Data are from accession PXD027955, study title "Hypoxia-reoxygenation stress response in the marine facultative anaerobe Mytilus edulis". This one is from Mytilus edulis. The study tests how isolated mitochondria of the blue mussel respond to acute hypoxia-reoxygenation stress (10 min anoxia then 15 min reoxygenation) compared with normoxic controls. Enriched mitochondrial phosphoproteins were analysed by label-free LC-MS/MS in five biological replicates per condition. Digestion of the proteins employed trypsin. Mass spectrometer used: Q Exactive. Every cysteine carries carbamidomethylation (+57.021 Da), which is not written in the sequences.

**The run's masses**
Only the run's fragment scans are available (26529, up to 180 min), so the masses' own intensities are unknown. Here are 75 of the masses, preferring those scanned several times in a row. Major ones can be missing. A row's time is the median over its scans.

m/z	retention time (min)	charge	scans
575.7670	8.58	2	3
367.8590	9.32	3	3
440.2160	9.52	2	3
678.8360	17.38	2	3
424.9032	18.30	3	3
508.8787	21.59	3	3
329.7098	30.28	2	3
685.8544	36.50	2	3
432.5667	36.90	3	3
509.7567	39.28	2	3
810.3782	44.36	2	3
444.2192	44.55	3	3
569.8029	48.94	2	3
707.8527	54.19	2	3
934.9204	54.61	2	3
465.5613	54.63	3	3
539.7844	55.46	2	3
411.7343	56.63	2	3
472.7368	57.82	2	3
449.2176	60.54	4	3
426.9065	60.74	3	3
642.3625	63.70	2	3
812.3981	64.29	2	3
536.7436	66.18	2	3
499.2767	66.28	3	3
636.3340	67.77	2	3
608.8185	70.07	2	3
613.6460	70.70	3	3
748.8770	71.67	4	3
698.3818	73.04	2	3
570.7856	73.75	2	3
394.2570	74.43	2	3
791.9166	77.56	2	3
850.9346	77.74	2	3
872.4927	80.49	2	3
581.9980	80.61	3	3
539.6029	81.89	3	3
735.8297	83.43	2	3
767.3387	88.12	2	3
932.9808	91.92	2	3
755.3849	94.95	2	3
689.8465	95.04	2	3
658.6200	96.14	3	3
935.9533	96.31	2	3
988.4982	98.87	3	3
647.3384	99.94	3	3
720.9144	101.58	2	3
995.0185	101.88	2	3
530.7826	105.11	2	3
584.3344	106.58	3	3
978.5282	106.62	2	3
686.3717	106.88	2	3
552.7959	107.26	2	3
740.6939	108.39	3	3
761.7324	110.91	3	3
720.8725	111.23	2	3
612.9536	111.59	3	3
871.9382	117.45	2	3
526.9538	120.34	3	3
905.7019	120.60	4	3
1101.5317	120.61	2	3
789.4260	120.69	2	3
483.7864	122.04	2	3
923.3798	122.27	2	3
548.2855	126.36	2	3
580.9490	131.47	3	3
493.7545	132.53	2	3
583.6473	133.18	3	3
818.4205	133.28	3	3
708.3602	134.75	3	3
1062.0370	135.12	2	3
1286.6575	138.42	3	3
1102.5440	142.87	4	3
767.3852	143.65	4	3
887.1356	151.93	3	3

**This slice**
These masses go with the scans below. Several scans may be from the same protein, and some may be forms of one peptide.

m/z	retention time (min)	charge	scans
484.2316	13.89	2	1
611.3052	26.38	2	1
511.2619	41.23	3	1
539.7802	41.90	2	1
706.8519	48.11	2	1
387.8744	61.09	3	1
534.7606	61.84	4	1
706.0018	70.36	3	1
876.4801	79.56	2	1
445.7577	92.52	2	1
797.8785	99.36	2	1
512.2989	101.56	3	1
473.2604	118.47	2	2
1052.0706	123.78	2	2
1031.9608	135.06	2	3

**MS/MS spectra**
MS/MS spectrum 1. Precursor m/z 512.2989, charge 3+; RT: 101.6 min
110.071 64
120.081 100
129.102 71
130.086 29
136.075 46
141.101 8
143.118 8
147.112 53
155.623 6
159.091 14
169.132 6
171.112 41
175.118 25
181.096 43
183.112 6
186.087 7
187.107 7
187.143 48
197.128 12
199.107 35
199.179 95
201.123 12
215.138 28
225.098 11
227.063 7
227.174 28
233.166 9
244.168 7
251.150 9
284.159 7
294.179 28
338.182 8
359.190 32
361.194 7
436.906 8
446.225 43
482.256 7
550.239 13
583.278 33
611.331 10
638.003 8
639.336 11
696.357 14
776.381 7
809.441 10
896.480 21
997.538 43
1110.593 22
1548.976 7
Matched peaks:
ion	m/z
y1	147.112
y3	359.190
y4	446.225
y5	583.278
y6	696.357
y7	809.441
y8	896.480
y9	997.538
y10	1110.593
y12+++	436.906
b2	227.174
y1-H2O	129.102
y1-NH3	130.086
a2	199.179
LHS internal	338.182
imm H	110.071
Sequences that fit:
#1 LLPTLTSILHSPDK (secure, 99%)
Source protein: IPO9 (MEDL_45274, A0A8S3TUW0)

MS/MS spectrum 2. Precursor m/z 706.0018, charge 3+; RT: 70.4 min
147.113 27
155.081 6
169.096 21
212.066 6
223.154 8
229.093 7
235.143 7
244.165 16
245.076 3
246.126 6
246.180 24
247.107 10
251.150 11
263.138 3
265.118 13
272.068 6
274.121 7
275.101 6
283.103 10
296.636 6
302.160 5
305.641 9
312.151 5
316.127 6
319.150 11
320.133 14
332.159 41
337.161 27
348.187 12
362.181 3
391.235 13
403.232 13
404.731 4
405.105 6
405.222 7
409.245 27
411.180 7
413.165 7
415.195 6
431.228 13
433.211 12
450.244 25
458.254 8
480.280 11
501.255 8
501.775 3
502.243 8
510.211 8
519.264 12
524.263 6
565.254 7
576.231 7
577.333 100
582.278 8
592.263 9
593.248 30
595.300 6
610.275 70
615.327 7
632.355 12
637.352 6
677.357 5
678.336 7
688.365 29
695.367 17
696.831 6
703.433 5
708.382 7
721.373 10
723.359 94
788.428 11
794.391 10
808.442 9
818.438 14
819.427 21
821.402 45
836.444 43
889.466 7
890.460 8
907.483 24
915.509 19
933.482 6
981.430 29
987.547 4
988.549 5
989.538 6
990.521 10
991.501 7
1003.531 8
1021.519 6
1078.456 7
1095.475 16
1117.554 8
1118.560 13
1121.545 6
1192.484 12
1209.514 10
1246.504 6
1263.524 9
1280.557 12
Matched peaks:
ion	m/z
y1	147.113
y2	246.180
y3	409.245
y4	480.280
y5	577.333
y7	821.402
y8	981.430
y9	1095.475
y10	1209.514
y11	1280.557
b3	337.161
b4	450.244
b5	610.275
b5++	305.641
b6	723.359
b6++	362.181
b7	836.444
b8	907.483
b9	1021.519
y3-H2O	391.235
y6-H2O	688.365
y9-NH3	1078.456
y10-NH3	1192.484
y11-NH3	1263.524
b3-H2O	319.150
b3-NH3	320.133
b5-H2O	592.263
b5-NH3	593.248
b5-H2O++	296.636
b7-H2O	818.438
b8-H2O	889.466
b8-NH3	890.460
b10-H2O	1117.554
a5	582.278
a6	695.367
a7	808.442
PA internal	169.096
HL-CO internal	223.154
NN internal	229.093
YV-CO internal	235.143
DE internal	245.076
LC-CO internal	246.126
HL internal	251.150
YV internal	263.138
LC internal	274.121
PAY internal	332.159
CDE internal	405.105
HLC internal	411.180
DEPA internal	413.165
PAYV internal	431.228
HLCI internal	524.263
Sequences that fit:
#1 QAHLCILANNCDEPAYVK (secure, 99%)
Source protein: 40S ribosomal protein S12 (MEDL_8657, A0A8S3QDN3)

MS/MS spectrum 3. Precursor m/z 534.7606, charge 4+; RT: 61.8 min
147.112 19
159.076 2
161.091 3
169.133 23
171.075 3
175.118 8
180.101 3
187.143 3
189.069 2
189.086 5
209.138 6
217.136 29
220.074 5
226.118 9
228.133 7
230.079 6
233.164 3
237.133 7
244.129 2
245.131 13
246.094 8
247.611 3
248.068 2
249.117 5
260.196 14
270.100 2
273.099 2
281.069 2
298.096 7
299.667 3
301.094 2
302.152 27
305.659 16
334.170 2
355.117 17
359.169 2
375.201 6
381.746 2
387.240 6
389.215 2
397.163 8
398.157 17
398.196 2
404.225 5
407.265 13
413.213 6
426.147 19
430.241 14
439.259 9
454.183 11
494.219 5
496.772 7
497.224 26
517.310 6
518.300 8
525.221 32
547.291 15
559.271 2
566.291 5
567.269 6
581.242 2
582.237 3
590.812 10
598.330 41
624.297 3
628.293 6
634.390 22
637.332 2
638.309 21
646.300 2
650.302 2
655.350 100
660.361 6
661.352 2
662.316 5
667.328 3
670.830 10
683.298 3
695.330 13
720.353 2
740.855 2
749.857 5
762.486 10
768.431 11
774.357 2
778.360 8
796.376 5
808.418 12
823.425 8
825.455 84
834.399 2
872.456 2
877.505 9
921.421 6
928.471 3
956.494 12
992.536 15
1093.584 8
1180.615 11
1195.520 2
Matched peaks:
ion	m/z
y1	147.112
y2	260.196
y3	407.265
y5	634.390
y6	762.486
y6++	381.746
y7	877.505
y7++	439.259
y8	992.536
y8++	496.772
y9	1093.584
y9++	547.291
y10	1180.615
y10++	590.812
y11++	670.830
y13++	749.857
b5	525.221
b6	638.309
b7	695.330
b8	796.376
y4-H2O	517.310
y4-NH3	518.300
y11-NH3++	662.316
y13-H2O++	740.855
b8-H2O	778.360
a5	497.224
a7	667.328
GCH internal	355.117
VQF internal	375.201
QFL internal	389.215
CHV internal	397.163
GCHV internal	454.183
Sequences that fit:
#1 AGCHVIGTCSTDDKVQFLK (secure, 99%)
Source protein: PTGR3 (MEDL_757, A0A8S3PQQ4)
Likely also present: IMGIGPAPASR [z=2] - y1 175.118, b2 245.131, b3 302.152, y4 430.241, y6 598.330, y7 655.350, y8 768.431, y9 825.455, y10 956.494

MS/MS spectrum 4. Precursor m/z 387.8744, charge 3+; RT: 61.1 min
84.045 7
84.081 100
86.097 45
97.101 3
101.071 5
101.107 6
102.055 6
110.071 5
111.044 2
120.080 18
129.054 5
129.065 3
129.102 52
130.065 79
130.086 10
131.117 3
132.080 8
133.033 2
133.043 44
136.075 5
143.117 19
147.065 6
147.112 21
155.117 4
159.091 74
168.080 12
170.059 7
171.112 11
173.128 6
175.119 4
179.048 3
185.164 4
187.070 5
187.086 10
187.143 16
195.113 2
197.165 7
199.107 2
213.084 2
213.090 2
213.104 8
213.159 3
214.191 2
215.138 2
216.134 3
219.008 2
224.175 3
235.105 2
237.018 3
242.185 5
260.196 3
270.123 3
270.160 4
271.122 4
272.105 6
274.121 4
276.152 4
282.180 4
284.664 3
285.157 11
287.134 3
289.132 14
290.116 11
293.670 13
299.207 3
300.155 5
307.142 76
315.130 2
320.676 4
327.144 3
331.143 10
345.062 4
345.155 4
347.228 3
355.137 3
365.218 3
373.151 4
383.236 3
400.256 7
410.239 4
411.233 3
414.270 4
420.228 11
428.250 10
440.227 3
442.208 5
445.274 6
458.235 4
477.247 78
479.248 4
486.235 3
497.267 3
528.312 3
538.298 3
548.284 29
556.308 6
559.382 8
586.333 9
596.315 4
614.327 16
Matched peaks:
ion	m/z
y1	147.112
y2	307.142
y3	420.228
y4	477.247
y5	548.284
b2	242.185
b3	299.207
b4	428.250
b5	614.327
y1-H2O	129.102
y1-NH3	130.086
y2-H2O	289.132
y2-NH3	290.116
b2-H2O	224.175
b3-NH3	282.180
b4-H2O	410.239
b5-H2O	596.315
a1	101.107
a2	214.191
a4	400.256
a5	586.333
LGE internal	300.155
GLC internal	331.143
GEW-H2O internal	355.137
GEW internal	373.151
LGEW internal	486.235
imm E-H2O	84.045
imm K-NH3	84.081
imm L/I	86.097
imm E	102.055
imm C(cam)	133.043
imm W	159.091
Sequences that fit:
#1 KLGEWAGLCK (secure, 99%)
Source protein: 40S ribosomal protein S12 (MEDL_8657, A0A8S3QDN3)

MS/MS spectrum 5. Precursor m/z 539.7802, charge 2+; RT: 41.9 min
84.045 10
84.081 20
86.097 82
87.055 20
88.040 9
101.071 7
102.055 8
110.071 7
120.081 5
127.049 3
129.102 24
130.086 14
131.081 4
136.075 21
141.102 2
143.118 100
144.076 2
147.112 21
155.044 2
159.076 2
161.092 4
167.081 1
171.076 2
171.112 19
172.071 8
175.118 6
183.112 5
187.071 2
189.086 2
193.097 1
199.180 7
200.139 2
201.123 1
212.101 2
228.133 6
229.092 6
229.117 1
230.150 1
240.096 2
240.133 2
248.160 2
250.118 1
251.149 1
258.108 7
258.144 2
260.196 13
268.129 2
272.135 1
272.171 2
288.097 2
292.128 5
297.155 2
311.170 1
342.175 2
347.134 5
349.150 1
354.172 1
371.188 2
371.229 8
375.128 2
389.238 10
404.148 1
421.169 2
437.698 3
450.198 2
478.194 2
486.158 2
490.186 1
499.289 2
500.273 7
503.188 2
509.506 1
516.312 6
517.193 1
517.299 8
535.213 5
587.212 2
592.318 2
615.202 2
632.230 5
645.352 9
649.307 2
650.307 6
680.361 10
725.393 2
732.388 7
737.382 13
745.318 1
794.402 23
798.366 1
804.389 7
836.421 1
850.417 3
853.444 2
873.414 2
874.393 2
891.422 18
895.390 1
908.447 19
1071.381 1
Matched peaks:
ion	m/z
y1	147.112
y2	260.196
y3	389.238
y4	517.299
y5	680.361
y6	737.382
y7	794.402
y8	908.447
b2	171.112
b4	342.175
y1-H2O	129.102
y1-NH3	130.086
y3-H2O	371.229
y4-H2O	499.289
y4-NH3	500.273
y8-NH3	891.422
b3-NH3	268.129
a2	143.118
NG-CO internal	144.076
NG internal	172.071
LN-CO internal	200.139
LN internal	228.133
NGG internal	229.092
QE-H2O internal	240.096
QE internal	258.108
YQ internal	292.128
GYQ internal	349.150
YQE internal	421.169
GYQE internal	478.194
imm E-H2O	84.045
imm K-NH3	84.081
imm L/I	86.097
imm N	87.055
imm Q	101.071
imm E	102.055
imm Y	136.075
Sequences that fit:
#1 GLNGGYQEIK (secure, 99%)
Source protein: Mutator-like transposase domain-containing protein (MEDL_54247, A0A8S3U8D4)

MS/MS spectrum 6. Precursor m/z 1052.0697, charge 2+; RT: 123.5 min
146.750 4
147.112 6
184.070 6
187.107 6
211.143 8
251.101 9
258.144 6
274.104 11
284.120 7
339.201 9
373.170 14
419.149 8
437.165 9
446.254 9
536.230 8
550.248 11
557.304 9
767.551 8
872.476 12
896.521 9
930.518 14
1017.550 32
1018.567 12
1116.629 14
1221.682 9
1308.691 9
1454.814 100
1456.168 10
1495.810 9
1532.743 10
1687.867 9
Matched peaks:
ion	m/z
y1	147.112
y4	446.254
y10	930.518
y11	1017.550
y12	1116.629
y15	1454.814
b2	187.107
b3	258.144
b4	373.170
b5	536.230
LP internal	211.143
SAD internal	274.104
PLQ internal	339.201
SADY internal	437.165
Sequences that fit:
#1 VSADYLPLQVSGATAAIALDK (secure, 99%)
Source protein: PTGR3 (MEDL_757, A0A8S3PQQ4)

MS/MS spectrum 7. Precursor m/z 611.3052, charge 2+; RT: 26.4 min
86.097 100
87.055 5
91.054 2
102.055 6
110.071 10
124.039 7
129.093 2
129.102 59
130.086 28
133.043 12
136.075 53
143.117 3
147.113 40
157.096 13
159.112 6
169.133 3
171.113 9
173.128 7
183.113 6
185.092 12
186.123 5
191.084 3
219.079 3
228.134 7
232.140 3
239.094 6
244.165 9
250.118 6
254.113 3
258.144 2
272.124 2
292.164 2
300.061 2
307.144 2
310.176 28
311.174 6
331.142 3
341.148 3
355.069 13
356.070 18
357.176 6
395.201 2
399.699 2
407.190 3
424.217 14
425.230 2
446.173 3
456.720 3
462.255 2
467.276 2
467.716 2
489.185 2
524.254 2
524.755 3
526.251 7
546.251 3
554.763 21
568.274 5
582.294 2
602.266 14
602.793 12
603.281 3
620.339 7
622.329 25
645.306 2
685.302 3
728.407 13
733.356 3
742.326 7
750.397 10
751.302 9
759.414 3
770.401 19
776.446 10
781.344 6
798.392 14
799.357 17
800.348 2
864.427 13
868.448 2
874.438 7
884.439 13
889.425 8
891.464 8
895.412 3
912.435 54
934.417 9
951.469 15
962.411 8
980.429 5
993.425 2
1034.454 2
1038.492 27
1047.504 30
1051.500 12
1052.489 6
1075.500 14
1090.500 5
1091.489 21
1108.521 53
Matched peaks:
ion	m/z
y1	147.113
y2	310.176
y3	424.217
y5	620.339
y6	776.446
y7	891.464
y8	1051.500
y8++	526.251
y9	1108.521
y9++	554.763
b2	171.113
b3	331.142
b4	446.173
b5	602.266
b7	798.392
b7++	399.699
b8	912.435
b8++	456.720
b9	1075.500
y1-H2O	129.102
y1-NH3	130.086
y2-H2O	292.164
y3-NH3	407.190
y6-NH3	759.414
y7-NH3	874.438
y9-H2O	1090.500
y9-NH3	1091.489
y9-NH3++	546.251
b8-NH3	895.412
a2	143.117
a7	770.401
a8	884.439
a9	1047.504
parent-NH3++	602.793
GCDR internal	489.185
imm L/I	86.097
imm N	87.055
imm C(cam)	133.043
imm Y	136.075
Sequences that fit:
#1 IGCDRPVNYK (secure, 99%)
Source protein: PTGR3 (MEDL_757, A0A8S3PQQ4)

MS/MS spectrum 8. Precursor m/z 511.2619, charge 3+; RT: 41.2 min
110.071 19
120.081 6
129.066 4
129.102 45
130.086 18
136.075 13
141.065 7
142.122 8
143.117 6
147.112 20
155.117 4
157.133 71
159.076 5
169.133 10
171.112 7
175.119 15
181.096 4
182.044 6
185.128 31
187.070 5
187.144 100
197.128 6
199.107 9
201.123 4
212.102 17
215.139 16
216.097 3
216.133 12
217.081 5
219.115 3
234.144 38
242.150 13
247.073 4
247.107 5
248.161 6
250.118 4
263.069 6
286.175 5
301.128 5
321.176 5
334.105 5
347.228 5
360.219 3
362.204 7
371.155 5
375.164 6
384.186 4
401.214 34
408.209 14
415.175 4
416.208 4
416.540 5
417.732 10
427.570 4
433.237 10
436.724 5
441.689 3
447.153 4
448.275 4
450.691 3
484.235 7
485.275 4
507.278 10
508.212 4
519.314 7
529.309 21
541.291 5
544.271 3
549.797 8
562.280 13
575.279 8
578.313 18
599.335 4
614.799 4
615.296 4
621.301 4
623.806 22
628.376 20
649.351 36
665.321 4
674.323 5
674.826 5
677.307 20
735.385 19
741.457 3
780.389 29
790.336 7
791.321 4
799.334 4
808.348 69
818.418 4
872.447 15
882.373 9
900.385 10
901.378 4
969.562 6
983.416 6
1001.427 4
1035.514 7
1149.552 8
Matched peaks:
ion	m/z
y1	147.112
y2	234.144
y3	347.228
y4	448.275
y5	519.314
y7	735.385
y8	872.447
y8++	436.724
y9	1035.514
y10	1149.552
y10++	575.279
y11++	623.806
y11+++	416.208
y12++	674.323
b2	185.128
b3	286.175
y1-H2O	129.102
y1-NH3	130.086
y2-H2O	216.133
y11-H2O++	614.799
y11-NH3++	615.296
y12-H2O++	665.321
a2	157.133
PNY internal	375.164
NYH internal	415.175
imm H	110.071
imm Y	136.075
y11+++ isotope	416.540
y12++ isotope	674.826
Sequences that fit:
#1 ALTPNYHSEATISK (secure, 99%)
Source protein: Copper transport protein (MEDL_20591, A0A8S3RHI6)

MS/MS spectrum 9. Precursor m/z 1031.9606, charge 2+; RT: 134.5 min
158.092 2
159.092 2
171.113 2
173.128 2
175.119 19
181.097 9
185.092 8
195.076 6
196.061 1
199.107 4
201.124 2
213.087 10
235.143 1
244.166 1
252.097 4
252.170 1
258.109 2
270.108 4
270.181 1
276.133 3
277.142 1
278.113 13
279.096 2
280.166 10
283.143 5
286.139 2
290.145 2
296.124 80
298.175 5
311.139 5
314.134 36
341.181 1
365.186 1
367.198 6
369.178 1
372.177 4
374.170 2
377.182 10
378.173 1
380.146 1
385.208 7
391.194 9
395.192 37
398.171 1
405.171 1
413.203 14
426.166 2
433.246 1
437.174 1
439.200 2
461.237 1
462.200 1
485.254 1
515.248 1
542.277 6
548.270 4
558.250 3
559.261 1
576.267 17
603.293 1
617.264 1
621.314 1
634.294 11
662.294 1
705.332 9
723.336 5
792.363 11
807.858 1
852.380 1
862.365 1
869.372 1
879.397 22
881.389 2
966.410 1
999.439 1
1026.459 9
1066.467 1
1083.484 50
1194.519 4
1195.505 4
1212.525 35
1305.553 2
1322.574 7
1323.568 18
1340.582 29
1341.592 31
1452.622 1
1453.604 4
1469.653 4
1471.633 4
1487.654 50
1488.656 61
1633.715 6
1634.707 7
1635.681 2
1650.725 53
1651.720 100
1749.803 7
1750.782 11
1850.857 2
Matched peaks: nothing assigned
Sequences that fit: unknown

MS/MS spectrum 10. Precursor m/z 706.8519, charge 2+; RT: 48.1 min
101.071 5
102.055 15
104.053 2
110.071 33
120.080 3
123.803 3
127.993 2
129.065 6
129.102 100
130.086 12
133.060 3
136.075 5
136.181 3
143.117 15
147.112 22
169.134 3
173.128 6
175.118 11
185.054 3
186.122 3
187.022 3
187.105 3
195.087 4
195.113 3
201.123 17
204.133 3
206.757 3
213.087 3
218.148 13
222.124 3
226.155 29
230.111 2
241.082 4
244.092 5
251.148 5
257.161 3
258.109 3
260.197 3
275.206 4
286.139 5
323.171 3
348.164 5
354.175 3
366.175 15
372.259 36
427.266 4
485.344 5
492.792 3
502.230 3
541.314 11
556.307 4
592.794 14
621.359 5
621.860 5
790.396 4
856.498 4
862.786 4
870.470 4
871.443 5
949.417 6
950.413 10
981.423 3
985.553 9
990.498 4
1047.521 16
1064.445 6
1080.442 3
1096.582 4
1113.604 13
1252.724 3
Matched peaks: nothing assigned
Sequences that fit: not identified

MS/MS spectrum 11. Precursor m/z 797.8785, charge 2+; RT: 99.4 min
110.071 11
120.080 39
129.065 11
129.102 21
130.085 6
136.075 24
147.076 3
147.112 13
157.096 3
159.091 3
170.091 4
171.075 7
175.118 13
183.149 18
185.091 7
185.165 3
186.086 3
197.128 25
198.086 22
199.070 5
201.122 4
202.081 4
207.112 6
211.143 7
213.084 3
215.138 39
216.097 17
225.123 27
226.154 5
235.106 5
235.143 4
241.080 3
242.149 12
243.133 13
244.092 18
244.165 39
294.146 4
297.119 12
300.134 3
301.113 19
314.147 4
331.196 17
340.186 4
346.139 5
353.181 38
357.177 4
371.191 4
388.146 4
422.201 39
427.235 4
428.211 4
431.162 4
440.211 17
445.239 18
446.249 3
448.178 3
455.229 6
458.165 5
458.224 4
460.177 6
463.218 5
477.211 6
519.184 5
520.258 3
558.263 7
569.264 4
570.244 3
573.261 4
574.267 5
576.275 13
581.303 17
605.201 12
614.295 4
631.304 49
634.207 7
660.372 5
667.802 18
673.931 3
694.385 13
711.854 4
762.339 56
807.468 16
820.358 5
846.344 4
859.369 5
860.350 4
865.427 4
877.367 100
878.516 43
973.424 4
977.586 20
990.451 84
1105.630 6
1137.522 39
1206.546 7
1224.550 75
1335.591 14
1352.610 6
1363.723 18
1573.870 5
Matched peaks:
ion	m/z
y1	147.112
y2	244.165
y3	331.196
y4	445.239
y6	631.304
y7	762.339
y8	877.367
y9	990.451
y10	1137.522
y10++	569.264
y11	1224.550
y12	1352.610
b2	243.133
b3	371.191
b4	458.224
y1-H2O	129.102
y1-NH3	130.085
y2-H2O	226.154
y4-NH3	428.211
y8-NH3	860.350
y9-NH3	973.424
y11-H2O	1206.546
y12-NH3	1335.591
y12-H2O++	667.802
b2-H2O	225.123
b3-H2O	353.181
b4-H2O	440.211
a2	215.138
SP-CO internal	157.096
SP internal	185.091
QS-H2O internal	198.086
NS internal	202.081
SF-CO internal	207.112
QS internal	216.097
SF internal	235.106
LQ internal	242.149
EN internal	244.092
GEN internal	301.113
GENS internal	388.146
SFID internal	463.218
imm F	120.080
Sequences that fit:
#1 ELQSFIDMGENSPK (secure, 99%)
Source protein: PTGR3 (MEDL_757, A0A8S3PQQ4)

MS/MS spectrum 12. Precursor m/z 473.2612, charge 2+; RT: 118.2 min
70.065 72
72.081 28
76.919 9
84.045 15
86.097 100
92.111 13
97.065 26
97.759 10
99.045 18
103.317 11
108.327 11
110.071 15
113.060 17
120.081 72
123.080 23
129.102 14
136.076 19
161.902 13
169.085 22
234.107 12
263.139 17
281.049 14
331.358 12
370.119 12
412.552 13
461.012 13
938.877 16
Matched peaks: nothing assigned
Sequences that fit: no reliable match

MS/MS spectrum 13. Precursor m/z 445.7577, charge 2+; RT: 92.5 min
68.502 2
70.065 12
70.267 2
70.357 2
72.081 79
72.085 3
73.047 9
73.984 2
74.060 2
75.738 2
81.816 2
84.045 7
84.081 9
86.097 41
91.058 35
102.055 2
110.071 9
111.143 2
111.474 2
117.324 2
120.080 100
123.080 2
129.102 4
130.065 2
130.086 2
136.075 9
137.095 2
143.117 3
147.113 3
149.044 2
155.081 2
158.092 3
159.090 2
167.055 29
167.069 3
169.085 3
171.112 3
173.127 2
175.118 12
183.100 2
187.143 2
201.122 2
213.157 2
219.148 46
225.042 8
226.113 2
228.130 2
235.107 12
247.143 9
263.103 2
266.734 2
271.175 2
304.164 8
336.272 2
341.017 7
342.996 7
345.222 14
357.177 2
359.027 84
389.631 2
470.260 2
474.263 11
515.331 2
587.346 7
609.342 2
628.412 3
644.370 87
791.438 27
Matched peaks:
ion	m/z
y1	175.118
y3	345.222
y4	474.263
y5	587.346
y6	644.370
y7	791.438
b2	247.143
b3	304.164
y1-NH3	158.092
y2-NH3	271.175
a2	219.148
GL-CO internal	143.117
GL internal	171.112
GLEG internal	357.177
imm V	72.081
imm E-H2O	84.045
imm L/I	86.097
imm E	102.055
imm F	120.080
Sequences that fit:
#1 VFGLEGLR (secure, 99%)
Source protein: BetA (MEDL_5264, A0A8S3Q1Y0)

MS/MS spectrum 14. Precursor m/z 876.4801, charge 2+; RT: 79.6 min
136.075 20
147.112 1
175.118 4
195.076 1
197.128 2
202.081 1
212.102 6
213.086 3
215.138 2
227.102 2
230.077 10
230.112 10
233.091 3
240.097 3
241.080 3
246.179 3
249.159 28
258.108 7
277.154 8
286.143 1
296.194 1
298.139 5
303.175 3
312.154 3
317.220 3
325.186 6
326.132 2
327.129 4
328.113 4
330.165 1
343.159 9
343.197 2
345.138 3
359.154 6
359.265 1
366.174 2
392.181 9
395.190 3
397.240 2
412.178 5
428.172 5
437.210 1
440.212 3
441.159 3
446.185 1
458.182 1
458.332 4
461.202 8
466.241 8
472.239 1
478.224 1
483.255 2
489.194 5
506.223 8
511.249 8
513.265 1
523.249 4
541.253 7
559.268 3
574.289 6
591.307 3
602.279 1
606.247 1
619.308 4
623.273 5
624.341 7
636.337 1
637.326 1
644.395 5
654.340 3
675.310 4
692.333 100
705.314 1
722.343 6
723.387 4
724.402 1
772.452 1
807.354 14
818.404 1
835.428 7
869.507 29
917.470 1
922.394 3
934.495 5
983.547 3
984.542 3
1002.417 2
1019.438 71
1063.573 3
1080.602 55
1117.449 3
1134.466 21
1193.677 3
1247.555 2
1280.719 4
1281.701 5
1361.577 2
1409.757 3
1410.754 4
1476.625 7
Matched peaks:
ion	m/z
y1	147.112
y2	246.179
y3	359.265
y4	458.332
y6	644.395
y8	772.452
y9	869.507
y10	983.547
y11	1080.602
y12	1193.677
y13	1280.719
y14	1409.757
b2	215.138
b3	343.197
b4	472.239
b5	559.268
y11-NH3	1063.573
b2-H2O	197.128
b3-H2O	325.186
b5-H2O	541.253
b6-H2O	654.340
AGE-H2O internal	240.097
AGE internal	258.108
ESL-H2O internal	312.154
QES-H2O internal	327.129
ESL internal	330.165
QES internal	345.138
TQE internal	359.154
PNPG internal	366.174
PGAGE internal	412.178
PNPGA internal	437.210
TQES internal	446.185
PGAGEV internal	511.249
y10 isotope	984.542
y14 isotope	1410.754
Sequences that fit:
#1 ITQESLPNPGAGEVLVK (secure, 99%)
Source protein: PTGR3 (MEDL_757, A0A8S3PQQ4)
Likely also present: YIDNIDPDDPEYQR [z=2] - y1 175.118, b2 277.154, y2 303.175, b3 392.181, y3 466.241, b4 506.223, b5 619.308, y5 692.333, y6 807.354, y8 1019.438, y9 1134.466, y10 1247.555, y12 1476.625

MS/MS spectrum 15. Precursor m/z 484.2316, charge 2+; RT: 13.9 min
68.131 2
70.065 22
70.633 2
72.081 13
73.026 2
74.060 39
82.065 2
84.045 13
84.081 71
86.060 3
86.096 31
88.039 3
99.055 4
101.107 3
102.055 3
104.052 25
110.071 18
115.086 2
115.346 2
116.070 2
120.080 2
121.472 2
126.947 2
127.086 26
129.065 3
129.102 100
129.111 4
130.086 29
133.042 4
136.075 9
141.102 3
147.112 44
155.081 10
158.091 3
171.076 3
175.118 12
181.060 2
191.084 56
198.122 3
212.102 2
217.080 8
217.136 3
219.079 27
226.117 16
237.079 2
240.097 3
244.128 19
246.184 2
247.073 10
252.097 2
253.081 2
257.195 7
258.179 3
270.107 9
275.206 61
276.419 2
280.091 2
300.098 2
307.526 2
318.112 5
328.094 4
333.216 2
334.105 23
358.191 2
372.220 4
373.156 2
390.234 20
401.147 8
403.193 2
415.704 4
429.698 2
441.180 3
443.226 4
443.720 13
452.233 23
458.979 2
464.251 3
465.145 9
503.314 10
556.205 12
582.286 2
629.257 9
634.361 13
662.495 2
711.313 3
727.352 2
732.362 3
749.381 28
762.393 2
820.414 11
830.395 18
Matched peaks:
ion	m/z
y1	147.112
y2	275.206
y3	390.234
y4	503.314
y5	634.361
y6	749.381
y7	820.414
b2	219.079
b3	334.105
b4	465.145
y1-H2O	129.102
y1-NH3	130.086
y2-H2O	257.195
y2-NH3	258.179
y3-H2O	372.220
y6-NH3	732.362
b2-CH4SO	155.081
b3-CH4SO	270.107
b4-CH4SO	401.147
b6-CH4SO	629.257
a2	191.084
parent-CH4SO++	452.233
ADM internal	318.112
imm K-NH3	84.081
imm L/I	86.096
imm D	88.039
imm K	101.107
imm M	104.052
Sequences that fit:
#1 M[Oxidation]ADMIDKK (secure, 99%)
Source protein: PTGR3 (MEDL_757, A0A8S3PQQ4)

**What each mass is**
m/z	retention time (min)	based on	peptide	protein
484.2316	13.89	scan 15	M[Oxidation]ADMIDKK	PTGR3 (A0A8S3PQQ4)
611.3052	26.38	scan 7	IGCDRPVNYK	PTGR3 (A0A8S3PQQ4)
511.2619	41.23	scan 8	ALTPNYHSEATISK	Copper transport protein (A0A8S3RHI6)
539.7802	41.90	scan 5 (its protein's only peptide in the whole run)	GLNGGYQEIK	Mutator-like transposase domain-containing protein (A0A8S3U8D4) (rests on one peptide)
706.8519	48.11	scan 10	unassigned	-
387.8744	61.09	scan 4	KLGEWAGLCK	40S ribosomal protein S12 (A0A8S3QDN3)
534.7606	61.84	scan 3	AGCHVIGTCSTDDKVQFLK	PTGR3 (A0A8S3PQQ4)
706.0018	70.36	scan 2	QAHLCILANNCDEPAYVK	40S ribosomal protein S12 (A0A8S3QDN3)
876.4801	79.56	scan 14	ITQESLPNPGAGEVLVK	PTGR3 (A0A8S3PQQ4)
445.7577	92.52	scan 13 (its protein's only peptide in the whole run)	VFGLEGLR	BetA (A0A8S3Q1Y0) (rests on one peptide)
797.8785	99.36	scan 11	ELQSFIDMGENSPK	PTGR3 (A0A8S3PQQ4)
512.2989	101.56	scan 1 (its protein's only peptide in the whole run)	LLPTLTSILHSPDK	IPO9 (A0A8S3TUW0) (rests on one peptide)
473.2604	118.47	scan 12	unassigned	-
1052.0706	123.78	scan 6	VSADYLPLQVSGATAAIALDK	PTGR3 (A0A8S3PQQ4)
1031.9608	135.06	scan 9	unassigned	-

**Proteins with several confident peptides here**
- Scans 2 and 4: 2 peptides of 40S ribosomal protein S12 (MEDL_8657, A0A8S3QDN3). These scans cover residues 113-130 and 151-160 of its 199 residues.
- Scans 3, 6, 7, 11, 14 and 15: 6 peptides of PTGR3 (MEDL_757, A0A8S3PQQ4). These scans cover residues 28-44, 120-140, 170-188, 489-498 and 593-614 of its 651 residues.